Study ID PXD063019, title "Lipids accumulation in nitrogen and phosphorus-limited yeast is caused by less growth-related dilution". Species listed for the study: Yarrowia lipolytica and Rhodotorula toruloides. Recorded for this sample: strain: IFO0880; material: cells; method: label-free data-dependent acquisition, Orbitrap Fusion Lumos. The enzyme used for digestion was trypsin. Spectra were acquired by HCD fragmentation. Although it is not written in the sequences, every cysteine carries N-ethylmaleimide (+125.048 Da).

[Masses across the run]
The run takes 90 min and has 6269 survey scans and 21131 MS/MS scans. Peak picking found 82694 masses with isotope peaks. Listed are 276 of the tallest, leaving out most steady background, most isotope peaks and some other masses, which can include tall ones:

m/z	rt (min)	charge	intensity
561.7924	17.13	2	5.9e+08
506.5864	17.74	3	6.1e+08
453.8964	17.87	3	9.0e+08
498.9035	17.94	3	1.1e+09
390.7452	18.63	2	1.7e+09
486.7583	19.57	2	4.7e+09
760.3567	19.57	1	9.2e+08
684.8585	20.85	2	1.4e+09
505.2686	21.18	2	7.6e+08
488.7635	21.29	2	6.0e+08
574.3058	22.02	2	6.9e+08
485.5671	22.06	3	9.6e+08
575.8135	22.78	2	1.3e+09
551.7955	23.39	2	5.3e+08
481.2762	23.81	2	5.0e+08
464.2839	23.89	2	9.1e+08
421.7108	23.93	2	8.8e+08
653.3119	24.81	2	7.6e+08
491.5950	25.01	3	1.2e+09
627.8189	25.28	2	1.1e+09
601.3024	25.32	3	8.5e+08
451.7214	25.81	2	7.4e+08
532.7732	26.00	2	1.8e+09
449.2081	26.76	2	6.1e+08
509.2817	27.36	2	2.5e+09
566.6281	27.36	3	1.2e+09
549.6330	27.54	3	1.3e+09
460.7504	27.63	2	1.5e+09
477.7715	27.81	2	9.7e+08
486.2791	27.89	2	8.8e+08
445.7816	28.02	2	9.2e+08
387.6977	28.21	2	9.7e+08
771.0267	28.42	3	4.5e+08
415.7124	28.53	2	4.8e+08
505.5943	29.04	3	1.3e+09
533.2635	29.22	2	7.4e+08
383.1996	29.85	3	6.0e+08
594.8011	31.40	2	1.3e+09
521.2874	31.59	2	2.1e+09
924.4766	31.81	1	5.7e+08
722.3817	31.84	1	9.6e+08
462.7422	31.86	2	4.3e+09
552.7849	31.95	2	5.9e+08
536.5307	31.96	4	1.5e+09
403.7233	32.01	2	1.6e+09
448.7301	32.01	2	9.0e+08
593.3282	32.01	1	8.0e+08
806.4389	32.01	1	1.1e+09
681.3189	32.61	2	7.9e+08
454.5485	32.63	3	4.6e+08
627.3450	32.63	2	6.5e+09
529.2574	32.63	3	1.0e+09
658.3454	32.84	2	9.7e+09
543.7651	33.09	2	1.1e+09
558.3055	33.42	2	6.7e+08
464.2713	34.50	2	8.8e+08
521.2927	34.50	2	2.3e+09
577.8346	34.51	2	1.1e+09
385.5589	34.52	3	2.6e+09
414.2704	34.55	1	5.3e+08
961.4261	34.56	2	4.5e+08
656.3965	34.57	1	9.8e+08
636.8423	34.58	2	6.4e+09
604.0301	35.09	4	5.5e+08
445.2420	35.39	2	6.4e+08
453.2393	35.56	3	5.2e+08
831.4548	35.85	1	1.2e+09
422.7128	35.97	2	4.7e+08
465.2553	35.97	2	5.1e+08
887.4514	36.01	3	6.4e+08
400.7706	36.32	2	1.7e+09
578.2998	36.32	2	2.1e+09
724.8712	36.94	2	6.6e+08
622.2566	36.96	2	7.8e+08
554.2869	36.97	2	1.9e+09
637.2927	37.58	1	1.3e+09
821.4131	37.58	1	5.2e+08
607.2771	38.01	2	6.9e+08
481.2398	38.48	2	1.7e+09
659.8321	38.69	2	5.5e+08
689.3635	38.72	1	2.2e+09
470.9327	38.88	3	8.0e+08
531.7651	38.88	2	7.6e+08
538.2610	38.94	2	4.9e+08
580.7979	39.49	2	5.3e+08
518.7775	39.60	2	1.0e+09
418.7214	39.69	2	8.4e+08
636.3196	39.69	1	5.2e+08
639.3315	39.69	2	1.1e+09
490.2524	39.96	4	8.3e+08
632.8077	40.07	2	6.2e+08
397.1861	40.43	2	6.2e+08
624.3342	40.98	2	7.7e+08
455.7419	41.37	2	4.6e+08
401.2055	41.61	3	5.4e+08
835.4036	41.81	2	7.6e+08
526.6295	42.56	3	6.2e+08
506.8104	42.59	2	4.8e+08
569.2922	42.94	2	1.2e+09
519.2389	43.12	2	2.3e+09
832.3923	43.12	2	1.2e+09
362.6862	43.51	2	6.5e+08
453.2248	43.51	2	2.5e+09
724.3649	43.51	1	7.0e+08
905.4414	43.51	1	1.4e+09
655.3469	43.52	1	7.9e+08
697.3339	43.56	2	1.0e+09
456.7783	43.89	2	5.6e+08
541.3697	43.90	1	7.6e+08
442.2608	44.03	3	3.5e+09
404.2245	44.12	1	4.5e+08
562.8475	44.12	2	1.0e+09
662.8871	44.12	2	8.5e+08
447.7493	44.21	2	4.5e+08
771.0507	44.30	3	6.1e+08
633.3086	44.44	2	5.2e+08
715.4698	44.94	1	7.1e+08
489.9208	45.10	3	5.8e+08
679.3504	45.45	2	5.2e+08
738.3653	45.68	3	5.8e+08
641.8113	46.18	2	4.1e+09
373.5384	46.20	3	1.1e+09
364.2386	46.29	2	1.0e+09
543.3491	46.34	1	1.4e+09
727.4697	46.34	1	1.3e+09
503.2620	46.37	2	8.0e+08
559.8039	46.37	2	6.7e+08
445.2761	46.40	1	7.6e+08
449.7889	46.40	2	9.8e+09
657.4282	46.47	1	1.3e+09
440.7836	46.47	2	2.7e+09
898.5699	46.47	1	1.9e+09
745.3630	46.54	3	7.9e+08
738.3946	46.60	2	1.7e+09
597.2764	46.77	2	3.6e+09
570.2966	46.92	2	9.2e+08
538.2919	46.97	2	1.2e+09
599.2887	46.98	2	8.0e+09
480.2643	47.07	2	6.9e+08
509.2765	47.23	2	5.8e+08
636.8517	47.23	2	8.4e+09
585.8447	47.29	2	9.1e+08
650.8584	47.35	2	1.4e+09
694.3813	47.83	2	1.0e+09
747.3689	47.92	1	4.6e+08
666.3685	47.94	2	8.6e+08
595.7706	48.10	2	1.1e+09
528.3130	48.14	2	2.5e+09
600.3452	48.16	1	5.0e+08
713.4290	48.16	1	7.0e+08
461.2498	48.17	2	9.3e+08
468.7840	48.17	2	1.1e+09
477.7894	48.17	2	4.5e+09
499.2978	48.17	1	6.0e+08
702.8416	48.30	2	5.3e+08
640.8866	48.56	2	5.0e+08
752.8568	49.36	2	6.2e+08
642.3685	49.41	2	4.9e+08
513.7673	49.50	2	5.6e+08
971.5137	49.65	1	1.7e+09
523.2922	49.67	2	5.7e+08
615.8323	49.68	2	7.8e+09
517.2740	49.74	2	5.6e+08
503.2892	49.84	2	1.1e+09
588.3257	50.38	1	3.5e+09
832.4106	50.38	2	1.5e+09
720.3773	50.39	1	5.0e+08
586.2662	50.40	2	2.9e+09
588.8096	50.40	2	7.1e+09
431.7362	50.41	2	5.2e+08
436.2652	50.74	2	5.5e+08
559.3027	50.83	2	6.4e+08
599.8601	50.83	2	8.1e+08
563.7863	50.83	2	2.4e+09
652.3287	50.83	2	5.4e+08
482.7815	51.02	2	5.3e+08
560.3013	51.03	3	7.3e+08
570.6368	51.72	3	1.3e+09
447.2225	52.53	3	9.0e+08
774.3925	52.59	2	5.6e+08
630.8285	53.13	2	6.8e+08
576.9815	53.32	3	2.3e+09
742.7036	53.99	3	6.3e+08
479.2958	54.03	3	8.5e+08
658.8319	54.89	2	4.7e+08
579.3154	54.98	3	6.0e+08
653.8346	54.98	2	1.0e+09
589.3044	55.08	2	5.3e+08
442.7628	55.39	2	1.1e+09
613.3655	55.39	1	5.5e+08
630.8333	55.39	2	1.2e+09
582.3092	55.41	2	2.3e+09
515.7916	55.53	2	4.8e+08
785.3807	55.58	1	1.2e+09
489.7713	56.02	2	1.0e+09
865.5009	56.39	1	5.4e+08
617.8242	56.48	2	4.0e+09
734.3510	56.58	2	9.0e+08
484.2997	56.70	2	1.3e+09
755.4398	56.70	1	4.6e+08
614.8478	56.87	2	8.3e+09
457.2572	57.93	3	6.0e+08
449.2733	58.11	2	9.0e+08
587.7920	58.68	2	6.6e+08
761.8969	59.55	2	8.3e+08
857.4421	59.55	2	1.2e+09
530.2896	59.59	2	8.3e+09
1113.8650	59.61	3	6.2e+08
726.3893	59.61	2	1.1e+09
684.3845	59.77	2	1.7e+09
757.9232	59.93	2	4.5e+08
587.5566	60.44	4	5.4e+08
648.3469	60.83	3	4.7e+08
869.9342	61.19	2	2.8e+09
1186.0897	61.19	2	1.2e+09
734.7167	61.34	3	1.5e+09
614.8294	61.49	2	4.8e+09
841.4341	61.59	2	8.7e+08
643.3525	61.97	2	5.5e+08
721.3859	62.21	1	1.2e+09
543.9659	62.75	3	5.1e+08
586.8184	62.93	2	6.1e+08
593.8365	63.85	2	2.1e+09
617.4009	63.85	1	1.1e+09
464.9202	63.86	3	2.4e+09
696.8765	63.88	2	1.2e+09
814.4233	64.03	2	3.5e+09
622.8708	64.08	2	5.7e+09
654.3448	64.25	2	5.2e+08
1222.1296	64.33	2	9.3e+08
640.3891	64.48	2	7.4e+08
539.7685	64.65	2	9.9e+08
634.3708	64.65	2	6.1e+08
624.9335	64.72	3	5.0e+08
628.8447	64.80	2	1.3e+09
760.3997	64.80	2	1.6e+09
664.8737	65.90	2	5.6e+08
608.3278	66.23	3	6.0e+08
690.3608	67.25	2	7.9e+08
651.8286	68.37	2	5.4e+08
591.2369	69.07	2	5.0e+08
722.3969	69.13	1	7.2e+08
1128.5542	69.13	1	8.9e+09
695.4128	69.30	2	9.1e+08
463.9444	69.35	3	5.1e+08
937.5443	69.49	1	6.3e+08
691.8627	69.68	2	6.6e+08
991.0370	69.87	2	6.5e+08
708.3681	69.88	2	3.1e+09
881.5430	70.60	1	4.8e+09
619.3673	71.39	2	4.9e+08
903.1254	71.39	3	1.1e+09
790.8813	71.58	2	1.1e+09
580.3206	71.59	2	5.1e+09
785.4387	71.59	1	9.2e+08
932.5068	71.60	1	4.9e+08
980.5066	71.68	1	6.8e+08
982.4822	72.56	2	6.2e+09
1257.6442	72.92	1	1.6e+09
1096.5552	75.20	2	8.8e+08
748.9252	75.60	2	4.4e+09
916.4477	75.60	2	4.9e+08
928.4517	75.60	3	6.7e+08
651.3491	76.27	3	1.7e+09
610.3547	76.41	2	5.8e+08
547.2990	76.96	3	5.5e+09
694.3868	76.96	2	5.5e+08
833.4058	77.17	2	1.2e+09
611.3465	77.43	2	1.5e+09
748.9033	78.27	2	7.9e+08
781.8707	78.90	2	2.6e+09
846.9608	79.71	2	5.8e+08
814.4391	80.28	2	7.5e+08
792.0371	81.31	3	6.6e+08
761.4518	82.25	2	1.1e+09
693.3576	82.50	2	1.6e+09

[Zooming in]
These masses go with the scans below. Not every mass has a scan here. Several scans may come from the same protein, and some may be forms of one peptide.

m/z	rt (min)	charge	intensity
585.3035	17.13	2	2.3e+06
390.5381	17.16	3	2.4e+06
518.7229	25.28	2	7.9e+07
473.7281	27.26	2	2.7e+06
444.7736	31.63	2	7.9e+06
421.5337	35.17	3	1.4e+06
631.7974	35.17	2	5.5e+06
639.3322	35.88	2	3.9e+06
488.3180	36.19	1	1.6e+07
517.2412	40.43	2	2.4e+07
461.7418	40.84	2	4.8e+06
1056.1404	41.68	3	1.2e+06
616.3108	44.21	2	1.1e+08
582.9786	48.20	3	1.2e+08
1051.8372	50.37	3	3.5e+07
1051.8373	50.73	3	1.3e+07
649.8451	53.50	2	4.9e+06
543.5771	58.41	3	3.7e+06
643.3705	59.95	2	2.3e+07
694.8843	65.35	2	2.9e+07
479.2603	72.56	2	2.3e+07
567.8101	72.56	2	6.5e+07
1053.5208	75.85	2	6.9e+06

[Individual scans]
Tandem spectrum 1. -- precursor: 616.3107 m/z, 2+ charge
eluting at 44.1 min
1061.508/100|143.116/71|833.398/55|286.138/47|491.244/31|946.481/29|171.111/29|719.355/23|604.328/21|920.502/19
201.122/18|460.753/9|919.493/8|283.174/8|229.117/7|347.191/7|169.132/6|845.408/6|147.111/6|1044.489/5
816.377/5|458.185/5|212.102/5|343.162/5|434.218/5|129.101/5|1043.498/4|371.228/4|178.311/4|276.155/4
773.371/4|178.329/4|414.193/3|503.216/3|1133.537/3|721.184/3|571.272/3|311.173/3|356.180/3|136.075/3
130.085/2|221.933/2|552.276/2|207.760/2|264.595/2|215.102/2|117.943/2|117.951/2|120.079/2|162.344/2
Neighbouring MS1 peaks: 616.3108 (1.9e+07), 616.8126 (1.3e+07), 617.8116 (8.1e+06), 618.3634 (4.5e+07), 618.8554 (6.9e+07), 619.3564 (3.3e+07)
Possible identities:
1. AVDLNDIGSAEK - very strong
Interpreted peaks: 129.10 -> y1-H2O; 130.09 -> y1-NH3; 143.12 -> a2; 147.11 -> y1; 171.11 -> b2; 201.12 -> int DL-CO; 215.10 -> int VD; 229.12 -> int DL; 276.16 -> y2; 286.14 -> b3; 343.16 -> int DLN; 347.19 -> y3; 434.22 -> y4; 458.19 -> int DLND; 491.24 -> y5; 604.33 -> y6; 719.36 -> y7; 816.38 -> y8-NH3; 833.40 -> y8; 946.48 -> y9; 1043.50 -> y10-H2O; 1044.49 -> y10-NH3; 1061.51 -> y10

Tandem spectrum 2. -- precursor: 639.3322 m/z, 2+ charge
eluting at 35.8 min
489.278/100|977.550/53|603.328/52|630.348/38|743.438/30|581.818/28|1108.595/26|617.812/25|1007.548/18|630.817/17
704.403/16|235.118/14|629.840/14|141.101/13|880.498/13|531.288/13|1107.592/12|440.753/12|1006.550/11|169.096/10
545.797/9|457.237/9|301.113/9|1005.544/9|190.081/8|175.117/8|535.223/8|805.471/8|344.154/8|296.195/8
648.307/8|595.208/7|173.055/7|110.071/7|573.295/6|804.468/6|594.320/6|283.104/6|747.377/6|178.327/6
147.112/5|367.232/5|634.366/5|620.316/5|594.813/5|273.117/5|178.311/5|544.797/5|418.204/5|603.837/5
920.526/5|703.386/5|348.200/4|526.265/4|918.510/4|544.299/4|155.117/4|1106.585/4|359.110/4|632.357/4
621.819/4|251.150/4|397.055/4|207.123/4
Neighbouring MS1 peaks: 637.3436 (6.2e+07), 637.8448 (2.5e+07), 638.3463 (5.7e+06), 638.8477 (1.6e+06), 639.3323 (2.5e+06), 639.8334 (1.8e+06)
Possible identities:
1. DGQPHIVLNER - very strong
Interpreted peaks: 110.07 -> imm(H); 173.06 -> b2; 175.12 -> y1; 207.12 -> int PH-CO; 235.12 -> int PH; 251.15 -> int HI; 273.12 -> a3; 283.10 -> b3-H2O; 301.11 -> b3; 348.20 -> int PHI; 418.20 -> y3; 440.75 -> y7^2; 489.28 -> y8^2; 531.29 -> y4; 535.22 -> b5; 544.30 -> y9-H2O^2; 544.80 -> y9-NH3^2; 581.82 -> y10^2; 620.32 -> a6; 630.35 -> y5; 630.82 -> p-NH3^2; 648.31 -> b6; 743.44 -> y6; 747.38 -> b7; 880.50 -> y7; 977.55 -> y8

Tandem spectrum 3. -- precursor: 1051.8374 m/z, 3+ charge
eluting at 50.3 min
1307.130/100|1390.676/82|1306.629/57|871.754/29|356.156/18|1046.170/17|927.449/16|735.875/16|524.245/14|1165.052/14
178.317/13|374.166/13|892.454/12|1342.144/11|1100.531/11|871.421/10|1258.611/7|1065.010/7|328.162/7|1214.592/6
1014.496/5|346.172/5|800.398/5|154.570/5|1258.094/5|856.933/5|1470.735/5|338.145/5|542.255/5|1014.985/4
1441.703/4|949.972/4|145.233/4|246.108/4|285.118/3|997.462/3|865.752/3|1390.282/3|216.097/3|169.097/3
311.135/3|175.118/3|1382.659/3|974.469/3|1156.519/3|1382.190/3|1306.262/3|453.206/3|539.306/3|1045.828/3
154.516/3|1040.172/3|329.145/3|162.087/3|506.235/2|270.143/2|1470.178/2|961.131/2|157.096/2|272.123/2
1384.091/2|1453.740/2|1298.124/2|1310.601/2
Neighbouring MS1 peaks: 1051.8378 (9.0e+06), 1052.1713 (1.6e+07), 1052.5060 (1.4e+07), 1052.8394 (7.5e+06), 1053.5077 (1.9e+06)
Possible identities:
1. GASGTPAPSVEATEDALEPSNAAASSSAAPQRR - very strong
Interpreted peaks: 169.10 -> int PA; 175.12 -> y1; 216.10 -> b3; 246.11 -> int SGT; 270.14 -> int TPA; 328.16 -> int NAAA; 346.17 -> a5; 356.16 -> b5-H2O; 374.17 -> b5; 453.21 -> b6-H2O; 524.25 -> b7-H2O; 539.31 -> y4-NH3; 542.26 -> b7; 735.88 -> y15^2; 800.40 -> y16^2; 856.93 -> y17^2; 892.45 -> y18^2; 949.97 -> y19^2; 1014.50 -> y20^2; 1045.83 -> p-H2O^3; 1046.17 -> p-NH3^3; 1065.01 -> y21^2; 1100.53 -> y22^2; 1165.05 -> y23^2; 1214.59 -> y24^2; 1258.09 -> y25^2; 1298.12 -> y26-NH3^2; 1306.63 -> y26^2; 1307.13 -> y26^2 iso1; 1342.14 -> y27^2; 1390.68 -> y28^2; 1470.74 -> y15

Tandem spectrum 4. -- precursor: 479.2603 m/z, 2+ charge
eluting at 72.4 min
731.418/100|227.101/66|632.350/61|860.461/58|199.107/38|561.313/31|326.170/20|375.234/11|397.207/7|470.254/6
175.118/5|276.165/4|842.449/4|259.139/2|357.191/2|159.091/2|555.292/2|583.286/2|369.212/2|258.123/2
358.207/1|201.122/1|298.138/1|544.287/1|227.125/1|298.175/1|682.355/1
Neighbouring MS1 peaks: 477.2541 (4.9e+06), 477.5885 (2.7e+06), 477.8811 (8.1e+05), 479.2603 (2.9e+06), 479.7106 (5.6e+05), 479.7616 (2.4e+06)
Possible identities:
1. PELGVWTR - weak
2. EPLGWVTR - very weak
Interpreted peaks, taking the likeliest candidate: 159.09 -> imm(W); 175.12 -> y1; 199.11 -> a2; 227.10 -> b2; 259.14 -> y2-NH3; 276.17 -> y2; 369.21 -> a4; 397.21 -> b4; 470.25 -> p-H2O^2; 544.29 -> y4-NH3; 561.31 -> y4; 682.36 -> b6; 731.42 -> y6; 842.45 -> y7-H2O; 860.46 -> y7

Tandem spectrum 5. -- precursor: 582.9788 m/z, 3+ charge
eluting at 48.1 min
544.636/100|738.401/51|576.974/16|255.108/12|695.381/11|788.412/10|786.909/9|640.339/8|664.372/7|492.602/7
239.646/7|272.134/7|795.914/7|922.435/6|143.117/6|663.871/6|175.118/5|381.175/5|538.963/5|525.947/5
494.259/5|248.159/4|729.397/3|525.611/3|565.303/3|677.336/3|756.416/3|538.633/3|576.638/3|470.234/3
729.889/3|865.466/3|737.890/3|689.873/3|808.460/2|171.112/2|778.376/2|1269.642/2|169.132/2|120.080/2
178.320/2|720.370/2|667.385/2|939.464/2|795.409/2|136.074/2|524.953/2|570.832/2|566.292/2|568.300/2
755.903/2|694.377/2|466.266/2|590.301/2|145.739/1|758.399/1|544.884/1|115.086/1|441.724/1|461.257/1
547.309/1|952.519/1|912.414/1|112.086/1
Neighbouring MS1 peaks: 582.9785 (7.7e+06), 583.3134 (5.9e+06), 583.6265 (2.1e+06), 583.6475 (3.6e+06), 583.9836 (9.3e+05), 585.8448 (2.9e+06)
Possible identities:
1. DRPVGGLLGSTSEFRR - very strong
Interpreted peaks: 112.09 -> imm(R-NH3); 120.08 -> imm(F); 143.12 -> int GL-CO; 171.11 -> int GL; 175.12 -> y1; 239.65 -> y3^2; 255.11 -> b2-NH3; 272.13 -> b2; 441.72 -> y7^2; 461.26 -> y3-NH3; 470.23 -> y8^2; 492.60 -> y14^3; 544.64 -> y15^3; 576.97 -> p-H2O^3; 590.30 -> y4-NH3; 640.34 -> y12^2; 667.39 -> a7; 677.34 -> y5-NH3; 689.87 -> y13^2; 695.38 -> b7; 729.40 -> y14-H2O^2; 729.89 -> y14-NH3^2; 738.40 -> y14^2; 778.38 -> y6-NH3; 786.91 -> b15^2; 795.41 -> y6; 808.46 -> b8; 922.44 -> y8-NH3; 939.46 -> y8; 952.52 -> b10; 1269.64 -> b13

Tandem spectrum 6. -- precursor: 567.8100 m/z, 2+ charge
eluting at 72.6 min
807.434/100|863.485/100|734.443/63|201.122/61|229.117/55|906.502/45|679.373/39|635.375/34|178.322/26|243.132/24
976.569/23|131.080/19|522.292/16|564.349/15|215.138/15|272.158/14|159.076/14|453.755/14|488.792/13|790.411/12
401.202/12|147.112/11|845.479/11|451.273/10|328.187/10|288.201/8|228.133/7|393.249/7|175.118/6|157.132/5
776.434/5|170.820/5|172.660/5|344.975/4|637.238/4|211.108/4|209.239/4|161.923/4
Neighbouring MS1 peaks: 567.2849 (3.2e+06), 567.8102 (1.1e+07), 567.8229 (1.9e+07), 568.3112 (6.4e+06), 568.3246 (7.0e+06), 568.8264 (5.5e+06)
Possible identities:
1. DLVQDLYLR - very strong
Interpreted peaks: 175.12 -> y1; 201.12 -> a2; 211.11 -> b2-H2O; 228.13 -> int VQ; 229.12 -> b2; 288.20 -> y2; 328.19 -> b3; 451.27 -> y3; 453.76 -> y7^2; 564.35 -> y4; 679.37 -> y5; 790.41 -> y6-NH3; 807.43 -> y6; 906.50 -> y7
Another precursor seems to contribute: SAIEVIEFVK (2+), giving 147.11 -> y1; 159.08 -> b2; 272.16 -> b3; 393.25 -> y3; 401.20 -> b4; 522.29 -> y4; 635.38 -> y5; 734.44 -> y6; 863.49 -> y7; 976.57 -> y8

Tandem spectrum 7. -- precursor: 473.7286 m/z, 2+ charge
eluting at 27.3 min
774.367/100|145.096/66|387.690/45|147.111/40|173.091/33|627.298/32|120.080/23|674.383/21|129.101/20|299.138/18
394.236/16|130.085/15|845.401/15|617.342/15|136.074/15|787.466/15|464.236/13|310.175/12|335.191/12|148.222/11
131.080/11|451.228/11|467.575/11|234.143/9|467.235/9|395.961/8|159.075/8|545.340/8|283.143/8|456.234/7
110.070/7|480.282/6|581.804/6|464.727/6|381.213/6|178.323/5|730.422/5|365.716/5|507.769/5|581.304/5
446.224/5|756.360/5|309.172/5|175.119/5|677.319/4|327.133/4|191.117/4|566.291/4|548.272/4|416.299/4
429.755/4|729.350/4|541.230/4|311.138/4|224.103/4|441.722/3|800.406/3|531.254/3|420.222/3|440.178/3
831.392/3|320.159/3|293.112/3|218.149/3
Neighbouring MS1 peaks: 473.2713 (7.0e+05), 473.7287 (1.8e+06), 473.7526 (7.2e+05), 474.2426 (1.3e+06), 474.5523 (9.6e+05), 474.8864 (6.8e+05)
Possible identities:
1. TAFYETSK - very strong
Interpreted peaks: 120.08 -> imm(F); 129.10 -> y1-H2O; 130.09 -> y1-NH3; 136.07 -> imm(Y); 145.10 -> a2; 147.11 -> y1; 173.09 -> b2; 234.14 -> y2; 283.14 -> int FY-CO; 293.11 -> int YE; 311.14 -> int FY; 320.16 -> b3; 335.19 -> y3; 387.69 -> y6^2; 440.18 -> int FYE; 446.22 -> y4-H2O; 464.24 -> y4; 464.73 -> p-H2O^2; 541.23 -> int FYET; 627.30 -> y5; 756.36 -> y6-H2O; 774.37 -> y6; 845.40 -> y7

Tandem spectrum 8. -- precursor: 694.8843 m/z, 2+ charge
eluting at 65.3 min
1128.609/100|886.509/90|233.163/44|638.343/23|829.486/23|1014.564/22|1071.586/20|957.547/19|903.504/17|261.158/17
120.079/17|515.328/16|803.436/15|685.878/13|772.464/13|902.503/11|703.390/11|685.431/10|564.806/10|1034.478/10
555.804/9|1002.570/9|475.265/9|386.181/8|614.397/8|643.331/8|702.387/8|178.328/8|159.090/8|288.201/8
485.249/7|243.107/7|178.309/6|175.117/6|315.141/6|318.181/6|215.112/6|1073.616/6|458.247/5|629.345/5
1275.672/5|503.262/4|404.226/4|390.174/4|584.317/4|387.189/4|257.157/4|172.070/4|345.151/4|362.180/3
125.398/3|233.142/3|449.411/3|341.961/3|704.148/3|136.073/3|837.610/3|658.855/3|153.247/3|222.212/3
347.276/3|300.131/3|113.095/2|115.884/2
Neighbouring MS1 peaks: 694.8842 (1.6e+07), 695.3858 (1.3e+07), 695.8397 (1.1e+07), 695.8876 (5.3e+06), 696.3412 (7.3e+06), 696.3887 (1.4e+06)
Possible identities:
1. LFGGGAGGSAVNILR - very strong
Interpreted peaks: 120.08 -> imm(F); 172.07 -> int GGG; 175.12 -> y1; 233.16 -> a2; 243.11 -> int GGGA; 261.16 -> b2; 288.20 -> y2; 318.18 -> b3; 475.27 -> a6; 485.25 -> b6-H2O; 503.26 -> b6; 515.33 -> y4; 555.80 -> y13-H2O^2; 564.81 -> y13^2; 614.40 -> y5; 629.35 -> y14-H2O^2; 638.34 -> y14^2; 685.43 -> y6; 685.88 -> p-H2O^2; 772.46 -> y7; 829.49 -> y8; 886.51 -> y9; 957.55 -> y10; 1014.56 -> y11; 1071.59 -> y12; 1128.61 -> y13; 1275.67 -> y14

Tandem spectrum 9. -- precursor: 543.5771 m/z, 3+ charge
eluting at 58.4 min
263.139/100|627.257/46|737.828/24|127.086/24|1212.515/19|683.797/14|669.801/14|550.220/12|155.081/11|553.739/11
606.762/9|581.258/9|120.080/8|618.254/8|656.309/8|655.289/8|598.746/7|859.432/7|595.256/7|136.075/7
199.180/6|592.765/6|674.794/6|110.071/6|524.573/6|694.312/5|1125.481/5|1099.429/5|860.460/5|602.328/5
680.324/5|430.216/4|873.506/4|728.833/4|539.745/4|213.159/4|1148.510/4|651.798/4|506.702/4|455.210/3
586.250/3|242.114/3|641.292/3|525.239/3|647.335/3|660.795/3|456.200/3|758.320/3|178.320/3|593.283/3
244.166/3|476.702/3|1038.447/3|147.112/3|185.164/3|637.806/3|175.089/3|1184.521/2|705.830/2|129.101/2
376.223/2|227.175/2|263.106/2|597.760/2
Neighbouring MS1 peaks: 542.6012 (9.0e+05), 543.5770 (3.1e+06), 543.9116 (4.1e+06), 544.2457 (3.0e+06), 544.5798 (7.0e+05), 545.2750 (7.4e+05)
Possible identities:
1. GPSSDSMHLGHM(+15.99)IPF - moderate
2. GPSSDSM(+15.99)HLGHMIPF - very weak
The doubt is over which residue is modified.
Interpreted peaks, taking the likeliest candidate: 110.07 -> imm(H); 120.08 -> imm(F); 127.09 -> a2; 155.08 -> b2; 242.11 -> b3; 263.14 -> y2; 376.22 -> y3; 455.21 -> int LGHM(+15.99); 524.57 -> y14^3; 553.74 -> b11^2; 593.28 -> y10^2; 618.25 -> b12-H2O^2; 627.26 -> b12^2; 674.79 -> b13-H2O^2; 683.80 -> b13^2; 694.31 -> y12^2; 705.83 -> y13-CH4SO^2; 737.83 -> y13^2

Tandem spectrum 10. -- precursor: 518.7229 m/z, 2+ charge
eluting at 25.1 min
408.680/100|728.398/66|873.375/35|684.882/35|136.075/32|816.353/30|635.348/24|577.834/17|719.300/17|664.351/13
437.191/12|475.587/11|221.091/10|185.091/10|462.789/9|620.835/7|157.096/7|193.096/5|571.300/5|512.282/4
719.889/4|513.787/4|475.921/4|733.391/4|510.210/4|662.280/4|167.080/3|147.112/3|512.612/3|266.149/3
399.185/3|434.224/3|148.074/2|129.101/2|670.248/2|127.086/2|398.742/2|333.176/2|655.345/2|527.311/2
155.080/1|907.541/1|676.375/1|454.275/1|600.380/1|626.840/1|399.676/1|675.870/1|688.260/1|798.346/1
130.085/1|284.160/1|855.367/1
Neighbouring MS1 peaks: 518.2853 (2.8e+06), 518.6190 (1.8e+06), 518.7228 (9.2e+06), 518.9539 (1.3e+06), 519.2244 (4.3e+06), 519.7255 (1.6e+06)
Possible identities:
1. YGPGCTGEK - very strong
Interpreted peaks: 127.09 -> int GP-CO; 129.10 -> y1-H2O; 130.09 -> y1-NH3; 136.08 -> imm(Y); 147.11 -> y1; 155.08 -> int GP; 193.10 -> a2; 221.09 -> b2; 333.18 -> y3; 399.68 -> y7-H2O^2; 408.68 -> y7^2; 434.22 -> y4; 437.19 -> y8^2; 510.21 -> p-NH3^2; 662.28 -> y5; 670.25 -> int PGCTGE; 719.30 -> y6; 798.35 -> y7-H2O; 816.35 -> y7; 855.37 -> y8-H2O; 873.38 -> y8

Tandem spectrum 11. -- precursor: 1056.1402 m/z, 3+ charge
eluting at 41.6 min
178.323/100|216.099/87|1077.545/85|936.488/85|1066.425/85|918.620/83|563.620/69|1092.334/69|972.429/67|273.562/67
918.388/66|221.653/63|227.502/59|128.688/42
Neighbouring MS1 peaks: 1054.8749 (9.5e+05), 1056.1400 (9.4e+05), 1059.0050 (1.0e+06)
Possible identities:
1. SQMDDDSAYYGSQRPGASSQVPPEPVQNR - weak
Interpreted peaks: 216.10 -> b2; 936.49 -> y8; 1066.43 -> b20^2; 1077.55 -> y20^2

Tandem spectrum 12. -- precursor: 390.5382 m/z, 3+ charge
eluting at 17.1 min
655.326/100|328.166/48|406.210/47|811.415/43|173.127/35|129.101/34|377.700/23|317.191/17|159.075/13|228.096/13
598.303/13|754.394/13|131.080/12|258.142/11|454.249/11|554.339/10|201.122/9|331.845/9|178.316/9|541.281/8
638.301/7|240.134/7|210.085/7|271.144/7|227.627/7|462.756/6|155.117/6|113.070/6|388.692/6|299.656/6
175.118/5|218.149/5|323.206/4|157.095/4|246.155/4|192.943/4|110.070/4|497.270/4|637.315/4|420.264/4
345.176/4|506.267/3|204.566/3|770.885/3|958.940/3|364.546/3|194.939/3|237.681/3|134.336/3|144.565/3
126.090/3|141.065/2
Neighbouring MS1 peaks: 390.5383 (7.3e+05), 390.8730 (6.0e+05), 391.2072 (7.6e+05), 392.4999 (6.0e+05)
Possible identities:
1. ASSLGVGGSHAAR - very strong
Interpreted peaks: 110.07 -> imm(H); 129.10 -> int GV-CO; 131.08 -> a2; 141.07 -> b2-H2O; 157.10 -> int GV; 159.08 -> b2; 173.13 -> int SL-CO; 175.12 -> y1; 201.12 -> int SL; 227.63 -> y4^2; 228.10 -> b3-H2O; 240.13 -> int SLG-H2O; 246.16 -> y2; 258.14 -> int SLG; 271.14 -> y5^2; 299.66 -> y6^2; 317.19 -> y3; 328.17 -> y7^2; 345.18 -> int SSLG; 377.70 -> y8^2; 406.21 -> y9^2; 454.25 -> y4; 462.76 -> y10^2; 497.27 -> b6-H2O; 506.27 -> y11^2; 541.28 -> y5; 598.30 -> y6; 637.32 -> y7-H2O; 638.30 -> y7-NH3; 655.33 -> y7; 754.39 -> y8; 811.42 -> y9

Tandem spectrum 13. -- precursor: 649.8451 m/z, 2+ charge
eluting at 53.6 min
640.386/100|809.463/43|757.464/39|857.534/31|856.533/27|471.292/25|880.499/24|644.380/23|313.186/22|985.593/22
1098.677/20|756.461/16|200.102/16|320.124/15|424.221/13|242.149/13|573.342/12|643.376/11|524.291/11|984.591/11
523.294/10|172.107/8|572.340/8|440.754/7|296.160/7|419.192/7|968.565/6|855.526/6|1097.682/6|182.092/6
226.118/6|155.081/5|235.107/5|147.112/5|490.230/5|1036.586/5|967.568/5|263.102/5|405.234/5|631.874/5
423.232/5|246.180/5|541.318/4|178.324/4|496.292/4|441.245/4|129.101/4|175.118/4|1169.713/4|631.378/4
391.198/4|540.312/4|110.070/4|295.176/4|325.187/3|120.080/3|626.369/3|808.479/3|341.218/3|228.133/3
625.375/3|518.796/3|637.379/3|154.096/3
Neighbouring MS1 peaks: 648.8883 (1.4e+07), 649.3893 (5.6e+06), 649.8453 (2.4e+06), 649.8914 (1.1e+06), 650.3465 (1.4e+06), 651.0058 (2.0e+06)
Possible identities:
1. DFGVAPSTLVHR - very strong
Interpreted peaks: 110.07 -> imm(H); 120.08 -> imm(F); 175.12 -> y1; 235.11 -> a2; 263.10 -> b2; 320.12 -> b3; 391.20 -> a4; 405.23 -> y7^2; 419.19 -> b4; 440.75 -> y8^2; 490.23 -> b5; 518.80 -> y10^2; 625.38 -> y5; 809.46 -> y7; 880.50 -> y8; 1036.59 -> y10
Another precursor seems to contribute: QALQVIATPQVK (2+), giving 147.11 -> y1; 200.10 -> b2; 246.18 -> y2; 313.19 -> b3; 441.25 -> b4; 471.29 -> y4; 540.31 -> b5; 572.34 -> y5; 643.38 -> y6; 756.46 -> y7; 855.53 -> y8

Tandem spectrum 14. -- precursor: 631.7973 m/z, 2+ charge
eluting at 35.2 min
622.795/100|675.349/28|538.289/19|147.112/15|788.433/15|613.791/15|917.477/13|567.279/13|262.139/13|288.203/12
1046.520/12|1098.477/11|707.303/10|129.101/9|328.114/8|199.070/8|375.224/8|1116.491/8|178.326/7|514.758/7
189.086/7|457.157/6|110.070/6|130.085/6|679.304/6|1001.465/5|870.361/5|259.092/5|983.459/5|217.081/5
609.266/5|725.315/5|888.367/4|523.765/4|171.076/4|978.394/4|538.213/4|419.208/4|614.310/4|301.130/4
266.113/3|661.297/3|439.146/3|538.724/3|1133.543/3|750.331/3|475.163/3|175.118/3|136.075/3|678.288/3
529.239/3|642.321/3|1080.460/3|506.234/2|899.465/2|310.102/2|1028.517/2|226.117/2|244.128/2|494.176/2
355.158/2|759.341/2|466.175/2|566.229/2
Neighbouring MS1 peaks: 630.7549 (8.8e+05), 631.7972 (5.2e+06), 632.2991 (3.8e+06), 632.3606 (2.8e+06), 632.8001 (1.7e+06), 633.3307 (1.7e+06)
Possible identities:
1. ESEELHYLDK - very strong
Interpreted peaks: 110.07 -> imm(H); 129.10 -> y1-H2O; 130.09 -> y1-NH3; 136.08 -> imm(Y); 147.11 -> y1; 189.09 -> a2; 199.07 -> b2-H2O; 217.08 -> b2; 244.13 -> y2-H2O; 259.09 -> int EE; 262.14 -> y2; 301.13 -> int HY; 328.11 -> b3-H2O; 375.22 -> y3; 457.16 -> b4-H2O; 475.16 -> b4; 514.76 -> y8-H2O^2; 523.77 -> y8^2; 529.24 -> int HYLD; 538.29 -> y4; 567.28 -> y9^2; 622.80 -> p-H2O^2; 675.35 -> y5; 707.30 -> b6-H2O; 725.32 -> b6; 788.43 -> y6; 870.36 -> b7-H2O; 888.37 -> b7; 899.47 -> y7-H2O; 917.48 -> y7; 983.46 -> b8-H2O; 1001.47 -> b8; 1028.52 -> y8-H2O; 1046.52 -> y8; 1098.48 -> b9-H2O; 1116.49 -> b9; 1133.54 -> y9

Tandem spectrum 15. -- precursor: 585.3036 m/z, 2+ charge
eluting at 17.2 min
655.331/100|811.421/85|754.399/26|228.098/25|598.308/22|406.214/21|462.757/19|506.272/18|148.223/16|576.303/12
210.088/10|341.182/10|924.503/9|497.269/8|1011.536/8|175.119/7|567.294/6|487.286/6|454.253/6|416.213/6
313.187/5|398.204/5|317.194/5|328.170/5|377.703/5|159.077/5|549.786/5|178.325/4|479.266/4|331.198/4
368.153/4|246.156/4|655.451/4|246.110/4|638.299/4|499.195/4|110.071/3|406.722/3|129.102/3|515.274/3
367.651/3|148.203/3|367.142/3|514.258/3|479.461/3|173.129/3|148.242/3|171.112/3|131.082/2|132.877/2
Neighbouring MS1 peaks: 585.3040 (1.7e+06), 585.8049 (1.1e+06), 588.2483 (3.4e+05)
The same neutral mass as scan 12, in a different charge state and at about the same time. Recurring here: scan 12's y7, y7^2, y8, y8^2, y9, y9^2, y10^2 and y11^2.
Possible identities:
1. ASSLGVGGSHAAR - very strong
Interpreted peaks: 110.07 -> imm(H); 131.08 -> a2; 159.08 -> b2; 171.11 -> int LG; 175.12 -> y1; 228.10 -> b3-H2O; 246.11 -> b3; 246.16 -> y2; 317.19 -> y3; 328.17 -> y7^2; 341.18 -> b4-H2O; 377.70 -> y8^2; 398.20 -> b5-H2O; 406.21 -> y9^2; 416.21 -> b5; 454.25 -> y4; 462.76 -> y10^2; 497.27 -> b6-H2O; 506.27 -> y11^2; 549.79 -> y12^2; 576.30 -> p-H2O^2; 598.31 -> y6; 638.30 -> y7-NH3; 655.33 -> y7; 754.40 -> y8; 811.42 -> y9; 924.50 -> y10; 1011.54 -> y11

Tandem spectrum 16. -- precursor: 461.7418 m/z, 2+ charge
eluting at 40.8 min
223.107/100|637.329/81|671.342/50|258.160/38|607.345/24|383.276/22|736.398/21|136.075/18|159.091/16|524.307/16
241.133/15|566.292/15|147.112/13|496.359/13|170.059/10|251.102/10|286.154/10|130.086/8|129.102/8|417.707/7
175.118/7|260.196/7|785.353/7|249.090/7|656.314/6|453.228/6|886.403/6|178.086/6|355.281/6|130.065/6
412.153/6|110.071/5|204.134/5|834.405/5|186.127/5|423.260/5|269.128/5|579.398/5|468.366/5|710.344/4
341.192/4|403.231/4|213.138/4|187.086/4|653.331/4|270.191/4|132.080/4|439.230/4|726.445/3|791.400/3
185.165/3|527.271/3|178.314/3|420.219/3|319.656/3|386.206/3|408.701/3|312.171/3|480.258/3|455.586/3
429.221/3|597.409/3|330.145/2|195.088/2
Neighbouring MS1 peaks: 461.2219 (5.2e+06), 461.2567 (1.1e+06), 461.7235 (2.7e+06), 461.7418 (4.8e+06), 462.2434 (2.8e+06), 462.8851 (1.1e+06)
Possible identities:
1. WVAYVER - strong
Interpreted peaks: 136.08 -> imm(Y); 159.09 -> imm(W); 175.12 -> y1; 258.16 -> a2; 286.15 -> b2; 386.21 -> y3-NH3; 403.23 -> y3; 453.23 -> p-NH3^2; 566.29 -> y4; 637.33 -> y5; 736.40 -> y6
Another precursor seems to contribute: RLIITEEWHGK (3+), giving 147.11 -> y1; 204.13 -> y2; 270.19 -> b2; 341.19 -> y3; 383.28 -> b3; 496.36 -> b4; 527.27 -> y4; 597.41 -> b5; 656.31 -> y5; 726.45 -> b6; 785.35 -> y6; 886.40 -> y7

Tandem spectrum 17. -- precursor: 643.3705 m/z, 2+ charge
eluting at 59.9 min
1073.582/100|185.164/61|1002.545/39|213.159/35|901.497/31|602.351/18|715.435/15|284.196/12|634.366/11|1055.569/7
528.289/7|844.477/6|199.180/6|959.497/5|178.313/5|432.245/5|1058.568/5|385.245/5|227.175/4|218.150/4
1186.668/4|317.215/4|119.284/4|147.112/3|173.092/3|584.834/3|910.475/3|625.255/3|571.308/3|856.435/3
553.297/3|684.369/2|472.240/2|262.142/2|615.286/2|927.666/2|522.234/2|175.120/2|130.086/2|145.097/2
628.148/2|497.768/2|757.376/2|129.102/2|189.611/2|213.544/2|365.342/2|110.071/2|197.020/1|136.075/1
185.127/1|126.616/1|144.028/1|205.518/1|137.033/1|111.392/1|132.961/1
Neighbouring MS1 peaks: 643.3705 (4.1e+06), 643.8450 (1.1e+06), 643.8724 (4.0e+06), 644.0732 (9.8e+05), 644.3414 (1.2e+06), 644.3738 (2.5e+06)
Possible identities:
1. VIATGELGLDVAK - very strong
Interpreted peaks: 129.10 -> y1-H2O; 130.09 -> y1-NH3; 145.10 -> int AT-CO; 147.11 -> y1; 173.09 -> int AT; 185.13 -> int IA; 185.16 -> a2; 213.16 -> b2; 218.15 -> y2; 284.20 -> b3; 317.22 -> y3; 385.25 -> b4; 432.25 -> y4; 528.29 -> y11-H2O^2; 553.30 -> b6-H2O; 571.31 -> b6; 584.83 -> y12-H2O^2; 602.35 -> y6; 634.37 -> p-H2O^2; 715.44 -> y7; 844.48 -> y8; 901.50 -> y9; 1002.55 -> y10; 1055.57 -> y11-H2O; 1073.58 -> y11; 1186.67 -> y12

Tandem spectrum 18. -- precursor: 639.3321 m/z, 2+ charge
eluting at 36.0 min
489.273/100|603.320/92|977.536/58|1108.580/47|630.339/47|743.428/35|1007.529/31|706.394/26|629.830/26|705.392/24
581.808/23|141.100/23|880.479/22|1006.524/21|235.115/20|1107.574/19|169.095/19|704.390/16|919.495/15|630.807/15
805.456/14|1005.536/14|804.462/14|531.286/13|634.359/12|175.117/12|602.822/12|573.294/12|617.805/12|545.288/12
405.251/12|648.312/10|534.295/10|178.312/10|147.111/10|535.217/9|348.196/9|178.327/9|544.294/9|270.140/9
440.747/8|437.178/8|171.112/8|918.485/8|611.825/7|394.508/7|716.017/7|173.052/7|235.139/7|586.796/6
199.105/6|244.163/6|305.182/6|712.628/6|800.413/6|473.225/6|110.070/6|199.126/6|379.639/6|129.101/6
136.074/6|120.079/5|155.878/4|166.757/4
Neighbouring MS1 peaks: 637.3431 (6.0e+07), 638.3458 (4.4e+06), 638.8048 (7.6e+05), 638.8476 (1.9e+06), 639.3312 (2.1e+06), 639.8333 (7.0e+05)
The same precursor as scan 2 and at about the same time. Recurring here: that scan's y4, y5, y6, y7, y7^2, y8, y8^2 and y10^2.
Possible identities:
1. DGQPHIVLNER - very strong
Interpreted peaks: 110.07 -> imm(H); 173.05 -> b2; 175.12 -> y1; 348.20 -> int PHI; 440.75 -> y7^2; 489.27 -> y8^2; 531.29 -> y4; 535.22 -> b5; 544.29 -> y9-H2O^2; 573.29 -> y10-NH3^2; 581.81 -> y10^2; 630.34 -> y5; 630.81 -> p-NH3^2; 743.43 -> y6; 880.48 -> y7; 977.54 -> y8

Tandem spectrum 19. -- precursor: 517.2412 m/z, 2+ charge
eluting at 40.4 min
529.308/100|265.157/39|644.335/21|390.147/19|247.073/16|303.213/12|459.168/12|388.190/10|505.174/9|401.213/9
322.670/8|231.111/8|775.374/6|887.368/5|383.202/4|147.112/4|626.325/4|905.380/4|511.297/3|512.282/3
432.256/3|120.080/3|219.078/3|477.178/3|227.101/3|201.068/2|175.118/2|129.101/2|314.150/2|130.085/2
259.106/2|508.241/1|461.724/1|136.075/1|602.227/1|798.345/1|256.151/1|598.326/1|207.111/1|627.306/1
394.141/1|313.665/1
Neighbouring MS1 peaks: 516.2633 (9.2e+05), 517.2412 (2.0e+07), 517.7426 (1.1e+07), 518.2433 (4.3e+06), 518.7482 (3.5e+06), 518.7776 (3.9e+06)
Possible identities:
1. (-17.03)-QFMDPERK - very strong
Interpreted peaks: 120.08 -> imm(F); 129.10 -> y1-H2O; 130.09 -> y1-NH3; 147.11 -> y1; 219.08 -> int MD-CO; 227.10 -> int PE; 231.11 -> a2; 247.07 -> int MD; 256.15 -> y4-H2O^2; 259.11 -> b2; 265.16 -> y4^2; 303.21 -> y2; 313.67 -> y5-H2O^2; 322.67 -> y5^2; 383.20 -> int PER; 388.19 -> y6^2; 390.15 -> b3; 394.14 -> int FMD; 432.26 -> y3; 461.72 -> y7^2; 477.18 -> a4; 505.17 -> b4; 511.30 -> y4-H2O; 512.28 -> y4-NH3; 529.31 -> y4; 602.23 -> b5; 626.33 -> y5-H2O; 627.31 -> y5-NH3; 644.34 -> y5; 775.37 -> y6; 887.37 -> b7

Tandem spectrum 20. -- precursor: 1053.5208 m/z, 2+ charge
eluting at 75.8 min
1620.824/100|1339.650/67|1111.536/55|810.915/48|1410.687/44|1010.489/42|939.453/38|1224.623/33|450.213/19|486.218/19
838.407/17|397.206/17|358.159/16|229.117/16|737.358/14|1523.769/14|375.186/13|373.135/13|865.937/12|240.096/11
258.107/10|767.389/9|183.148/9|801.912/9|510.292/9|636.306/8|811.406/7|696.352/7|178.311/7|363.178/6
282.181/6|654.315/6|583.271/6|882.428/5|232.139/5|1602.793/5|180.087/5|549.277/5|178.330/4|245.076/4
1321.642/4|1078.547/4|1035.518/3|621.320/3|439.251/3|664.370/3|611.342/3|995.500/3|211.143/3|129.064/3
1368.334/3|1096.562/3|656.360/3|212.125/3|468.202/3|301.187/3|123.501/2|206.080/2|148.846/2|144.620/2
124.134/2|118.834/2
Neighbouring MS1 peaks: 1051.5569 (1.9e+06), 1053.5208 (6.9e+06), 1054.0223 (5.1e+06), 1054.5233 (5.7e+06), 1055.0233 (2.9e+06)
Possible identities:
1. IDEQPLADLTATTTSVSMGR - very strong
Interpreted peaks: 183.15 -> int PL-CO; 211.14 -> int PL; 229.12 -> b2; 232.14 -> y2; 240.10 -> int EQ-H2O; 245.08 -> int DE; 258.11 -> int EQ; 282.18 -> int PLA; 358.16 -> b3; 363.18 -> y3; 373.14 -> int DEQ; 375.19 -> int TATT; 397.21 -> int PLAD; 450.21 -> y4; 468.20 -> b4-H2O; 486.22 -> b4; 510.29 -> int PLADL; 549.28 -> y5; 583.27 -> b5; 611.34 -> int PLADLT; 636.31 -> y6; 696.35 -> b6; 737.36 -> y7; 767.39 -> b7; 801.91 -> y16-H2O^2; 810.92 -> y16^2; 838.41 -> y8; 865.94 -> y17-H2O^2; 882.43 -> b8; 939.45 -> y9; 995.50 -> b9; 1010.49 -> y10; 1078.55 -> b10-H2O; 1096.56 -> b10; 1111.54 -> y11; 1224.62 -> y12; 1321.64 -> y13-H2O; 1339.65 -> y13; 1410.69 -> y14; 1523.77 -> y15; 1602.79 -> y16-H2O; 1620.82 -> y16

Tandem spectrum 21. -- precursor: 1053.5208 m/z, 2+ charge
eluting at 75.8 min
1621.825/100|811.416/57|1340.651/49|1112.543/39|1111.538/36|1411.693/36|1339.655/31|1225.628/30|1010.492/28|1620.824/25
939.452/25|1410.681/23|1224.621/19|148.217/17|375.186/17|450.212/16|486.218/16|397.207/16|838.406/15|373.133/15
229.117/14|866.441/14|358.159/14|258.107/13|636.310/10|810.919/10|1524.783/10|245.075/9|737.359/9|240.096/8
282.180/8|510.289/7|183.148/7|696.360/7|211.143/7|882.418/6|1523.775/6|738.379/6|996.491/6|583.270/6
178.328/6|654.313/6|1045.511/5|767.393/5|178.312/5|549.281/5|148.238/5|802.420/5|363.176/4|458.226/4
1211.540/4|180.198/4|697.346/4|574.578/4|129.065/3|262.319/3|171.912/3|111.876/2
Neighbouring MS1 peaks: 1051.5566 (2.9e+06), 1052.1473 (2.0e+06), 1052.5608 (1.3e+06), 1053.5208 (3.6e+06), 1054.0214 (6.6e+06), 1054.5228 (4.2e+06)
Same precursor as scan 20 and at about the same time. The peaks in common include scan 20's y10, y11, y12, y13, y14, y15, y16 and y16^2.
Possible identities:
1. IDEQPLADLTATTTSVSMGR - very strong
Interpreted peaks: 183.15 -> int PL-CO; 211.14 -> int PL; 229.12 -> b2; 240.10 -> int EQ-H2O; 245.08 -> int DE; 258.11 -> int EQ; 282.18 -> int PLA; 358.16 -> b3; 363.18 -> y3; 373.13 -> int DEQ; 375.19 -> int TATT; 397.21 -> int PLAD; 450.21 -> y4; 458.23 -> a4; 486.22 -> b4; 510.29 -> int PLADL; 549.28 -> y5; 583.27 -> b5; 636.31 -> y6; 696.36 -> b6; 737.36 -> y7; 767.39 -> b7; 810.92 -> y16^2; 838.41 -> y8; 882.42 -> b8; 939.45 -> y9; 1010.49 -> y10; 1111.54 -> y11; 1112.54 -> y11 iso1; 1224.62 -> y12; 1339.66 -> y13; 1340.65 -> y13 iso1; 1410.68 -> y14; 1411.69 -> y14 iso1; 1523.78 -> y15; 1524.78 -> y15 iso1; 1620.82 -> y16

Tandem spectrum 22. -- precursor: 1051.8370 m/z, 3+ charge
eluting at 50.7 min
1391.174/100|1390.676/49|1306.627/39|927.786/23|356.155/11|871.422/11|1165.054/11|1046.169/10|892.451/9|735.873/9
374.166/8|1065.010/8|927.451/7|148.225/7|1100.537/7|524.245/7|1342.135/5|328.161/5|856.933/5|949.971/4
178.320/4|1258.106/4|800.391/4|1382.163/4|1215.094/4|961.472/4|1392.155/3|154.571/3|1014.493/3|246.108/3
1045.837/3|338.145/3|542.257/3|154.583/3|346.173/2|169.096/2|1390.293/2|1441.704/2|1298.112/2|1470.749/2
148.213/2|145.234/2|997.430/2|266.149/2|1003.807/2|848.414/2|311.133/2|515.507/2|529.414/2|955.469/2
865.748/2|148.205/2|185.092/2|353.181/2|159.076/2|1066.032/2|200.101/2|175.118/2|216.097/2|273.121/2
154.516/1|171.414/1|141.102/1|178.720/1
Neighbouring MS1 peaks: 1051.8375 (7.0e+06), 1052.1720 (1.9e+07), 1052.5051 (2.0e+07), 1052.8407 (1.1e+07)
Same precursor as scan 3 and at about the same time. Recurring here: that scan's y20^2, y21^2, y22^2, y23^2, y25^2, y26^2, y27^2 and y28^2.
Possible identities:
1. GASGTPAPSVEATEDALEPSNAAASSSAAPQRR - very strong
Interpreted peaks: 141.10 -> int PA-CO; 159.08 -> int AS; 169.10 -> int PA; 175.12 -> y1; 185.09 -> int PS; 216.10 -> b3; 246.11 -> int SGT; 266.15 -> int PAP; 273.12 -> b4; 328.16 -> int NAAA; 346.17 -> a5; 353.18 -> int PAPS; 356.16 -> b5-H2O; 374.17 -> b5; 524.25 -> b7-H2O; 542.26 -> b7; 735.87 -> y15^2; 800.39 -> y16^2; 848.41 -> y17-NH3^2; 856.93 -> y17^2; 892.45 -> y18^2; 949.97 -> y19^2; 1014.49 -> y20^2; 1045.84 -> p-H2O^3; 1046.17 -> p-NH3^3; 1065.01 -> y21^2; 1100.54 -> y22^2; 1165.05 -> y23^2; 1258.11 -> y25^2; 1298.11 -> y26-NH3^2; 1306.63 -> y26^2; 1342.14 -> y27^2; 1382.16 -> y28-NH3^2; 1390.68 -> y28^2; 1391.17 -> y28^2 iso1; 1470.75 -> y15

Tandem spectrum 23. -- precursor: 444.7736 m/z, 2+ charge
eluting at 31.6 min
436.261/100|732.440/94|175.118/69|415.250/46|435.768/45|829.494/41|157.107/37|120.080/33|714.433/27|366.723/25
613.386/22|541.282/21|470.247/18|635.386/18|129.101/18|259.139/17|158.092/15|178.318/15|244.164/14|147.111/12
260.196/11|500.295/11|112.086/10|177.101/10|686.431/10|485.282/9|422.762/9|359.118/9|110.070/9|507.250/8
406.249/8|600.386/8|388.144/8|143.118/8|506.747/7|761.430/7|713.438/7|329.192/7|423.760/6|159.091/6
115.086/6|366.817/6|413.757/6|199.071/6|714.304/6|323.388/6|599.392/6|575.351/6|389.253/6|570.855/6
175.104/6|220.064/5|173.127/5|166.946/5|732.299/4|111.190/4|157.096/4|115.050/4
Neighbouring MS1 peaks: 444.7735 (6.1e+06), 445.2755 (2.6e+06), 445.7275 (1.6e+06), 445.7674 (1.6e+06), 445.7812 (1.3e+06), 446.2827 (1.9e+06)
Possible identities:
1. RPFVLTR - moderate
Interpreted peaks: 112.09 -> imm(R-NH3); 120.08 -> imm(F); 157.11 -> y1-H2O; 158.09 -> y1-NH3; 175.12 -> y1; 259.14 -> y2-NH3; 366.72 -> y6^2; 389.25 -> y3; 435.77 -> p-H2O^2; 436.26 -> p-NH3^2; 500.30 -> b4; 613.39 -> b5; 635.39 -> y5; 686.43 -> a6; 714.43 -> b6; 732.44 -> y6

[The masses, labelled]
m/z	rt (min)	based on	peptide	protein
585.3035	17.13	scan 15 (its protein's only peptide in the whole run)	ASSLGVGGSHAAR	GTPase-activating protein gyp7 (A0A0K3CAK5) (rests on one peptide)
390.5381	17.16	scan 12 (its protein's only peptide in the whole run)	ASSLGVGGSHAAR	GTPase-activating protein gyp7 (A0A0K3CAK5) (rests on one peptide)
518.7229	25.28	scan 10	YGPGCTGEK	Tryptophan--tRNA ligase, cytoplasmic (A0A061BDP6)
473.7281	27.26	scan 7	TAFYETSK	Glucosidase 2 subunit beta (A0A0K3CMZ7)
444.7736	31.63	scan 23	RPFVLTR (uncertain)	Glucosidase 2 subunit beta (A0A0K3CMZ7), if the peptide is right
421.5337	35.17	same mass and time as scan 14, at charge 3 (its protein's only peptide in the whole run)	ESEELHYLDK	BY PROTMAP: gi|472587421|gb|EMS24920.1| DNA helicase [Rhodosporidium toruloides NP11] gi|647401353|emb|CDR47527.1| RHTO0S14e04874g1_1 [Rhodosporidium toruloides] (A0A0K3C9X3) (rests on one peptide)
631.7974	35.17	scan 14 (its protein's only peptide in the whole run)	ESEELHYLDK	BY PROTMAP: gi|472587421|gb|EMS24920.1| DNA helicase [Rhodosporidium toruloides NP11] gi|647401353|emb|CDR47527.1| RHTO0S14e04874g1_1 [Rhodosporidium toruloides] (A0A0K3C9X3) (rests on one peptide)
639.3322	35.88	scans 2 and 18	DGQPHIVLNER	Glucosidase 2 subunit beta (A0A0K3CMZ7)
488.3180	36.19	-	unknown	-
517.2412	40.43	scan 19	(-17.03)-QFMDPERK	a variant or close relative of Tryptophan--tRNA ligase, cytoplasmic (A0A061BDP6)
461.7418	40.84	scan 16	WVAYVER	BY PROTMAP: gi|342320542|gb|EGU12482.1| Parotid hormone [Rhodotorula glutinis ATCC 204091] (A0A0K3CH55)
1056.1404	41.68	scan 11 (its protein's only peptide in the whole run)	SQMDDDSAYYGSQRPGASSQVPPEPVQNR (uncertain)	BY PROTMAP: gi|472581879|gb|EMS19594.1| checkpoint serine/threonine-protein kinase [Rhodosporidium toruloides NP11] gi|647402867|emb|CDR49069.1| RHTO0S22e02476g1_1 [Rhodosporidium toruloides] (A0A0K3CMT0), if the peptide is right (rests on one peptide)
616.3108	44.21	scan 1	AVDLNDIGSAEK	BY PROTMAP: gi|472583503|gb|EMS21136.1| protein of RNA polymerase III Rpc4 family [Rhodosporidium toruloides NP11] gi|647396866|emb|CDR39503.1| RHTO0S04e05820g1_1 [Rhodosporidium toruloides] (A0A0K3C6W0)
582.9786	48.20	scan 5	DRPVGGLLGSTSEFRR	BY PROTMAP: gi|472583503|gb|EMS21136.1| protein of RNA polymerase III Rpc4 family [Rhodosporidium toruloides NP11] gi|647396866|emb|CDR39503.1| RHTO0S04e05820g1_1 [Rhodosporidium toruloides] (A0A0K3C6W0)
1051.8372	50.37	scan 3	GASGTPAPSVEATEDALEPSNAAASSSAAPQRR	BY PROTMAP: gi|472583503|gb|EMS21136.1| protein of RNA polymerase III Rpc4 family [Rhodosporidium toruloides NP11] gi|647396866|emb|CDR39503.1| RHTO0S04e05820g1_1 [Rhodosporidium toruloides] (A0A0K3C6W0)
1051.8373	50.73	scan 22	GASGTPAPSVEATEDALEPSNAAASSSAAPQRR	BY PROTMAP: gi|472583503|gb|EMS21136.1| protein of RNA polymerase III Rpc4 family [Rhodosporidium toruloides NP11] gi|647396866|emb|CDR39503.1| RHTO0S04e05820g1_1 [Rhodosporidium toruloides] (A0A0K3C6W0)
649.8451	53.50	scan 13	DFGVAPSTLVHR	DinB-like domain-containing protein (A0A0K3CI47)
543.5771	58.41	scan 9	GPSSDSMHLGHM(+15.99)IPF (uncertain)	Tryptophan--tRNA ligase, cytoplasmic (A0A061BDP6), if the peptide is right
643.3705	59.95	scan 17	VIATGELGLDVAK	DinB-like domain-containing protein (A0A0K3CI47)
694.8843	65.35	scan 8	LFGGGAGGSAVNILR	BY PROTMAP: gi|342320542|gb|EGU12482.1| Parotid hormone [Rhodotorula glutinis ATCC 204091] (A0A0K3CH55)
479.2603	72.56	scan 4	PELGVWTR (uncertain)	-
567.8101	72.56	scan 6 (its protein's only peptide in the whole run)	DLVQDLYLR	RHTO0S19e02564g1_1 (A0A061BNQ0) (rests on one peptide)
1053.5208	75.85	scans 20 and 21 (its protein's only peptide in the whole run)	IDEQPLADLTATTTSVSMGR	BY PROTMAP: gi|472588587|gb|EMS26059.1| AGC/YANK protein kinase [Rhodosporidium toruloides NP11] gi|647396376|emb|CDR38506.1| RHTO0S03e10264g1_1 [Rhodosporidium toruloides] (A0A0K3CBR7) (rests on one peptide)

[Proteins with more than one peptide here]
- Scans 1, 3, 5 and 22: 3 peptides of BY PROTMAP: gi|472583503|gb|EMS21136.1| protein of RNA polymerase III Rpc4 family [Rhodosporidium toruloides NP11] gi|647396866|emb|CDR39503.1| RHTO0S04e05820g1_1 [Rhodosporidium toruloides] (FGENESH: predicted gene_1.243, A0A0K3C6W0). These scans cover residues 59-91, 125-140 and 265-276 of its 610 residues.
- Scans 2, 7 and 18: 2 peptides of Glucosidase 2 subunit beta (FGENESH: predicted gene_12.93, A0A0K3CMZ7). These scans cover residues 181-191 and 743-750 of its 1499 residues. Scan 23 may belong here too.
- Scans 8 and 16: 2 peptides of BY PROTMAP: gi|342320542|gb|EGU12482.1| Parotid hormone [Rhodotorula glutinis ATCC 204091] (FGENESH: predicted gene_7.101, A0A0K3CH55). These scans cover residues 184-190 and 343-357 of its 1363 residues.
- Scans 10 and 19: 2 peptides of Tryptophan--tRNA ligase, cytoplasmic (RHTO0S_10e04874g, A0A061BDP6) or of its close relatives. Scan 9 may belong here too.
- Scans 13 and 17: 2 peptides of DinB-like domain-containing protein (FGENESH: predicted gene_8.359, A0A0K3CI47). These scans cover residues 180-204 of its 217 residues.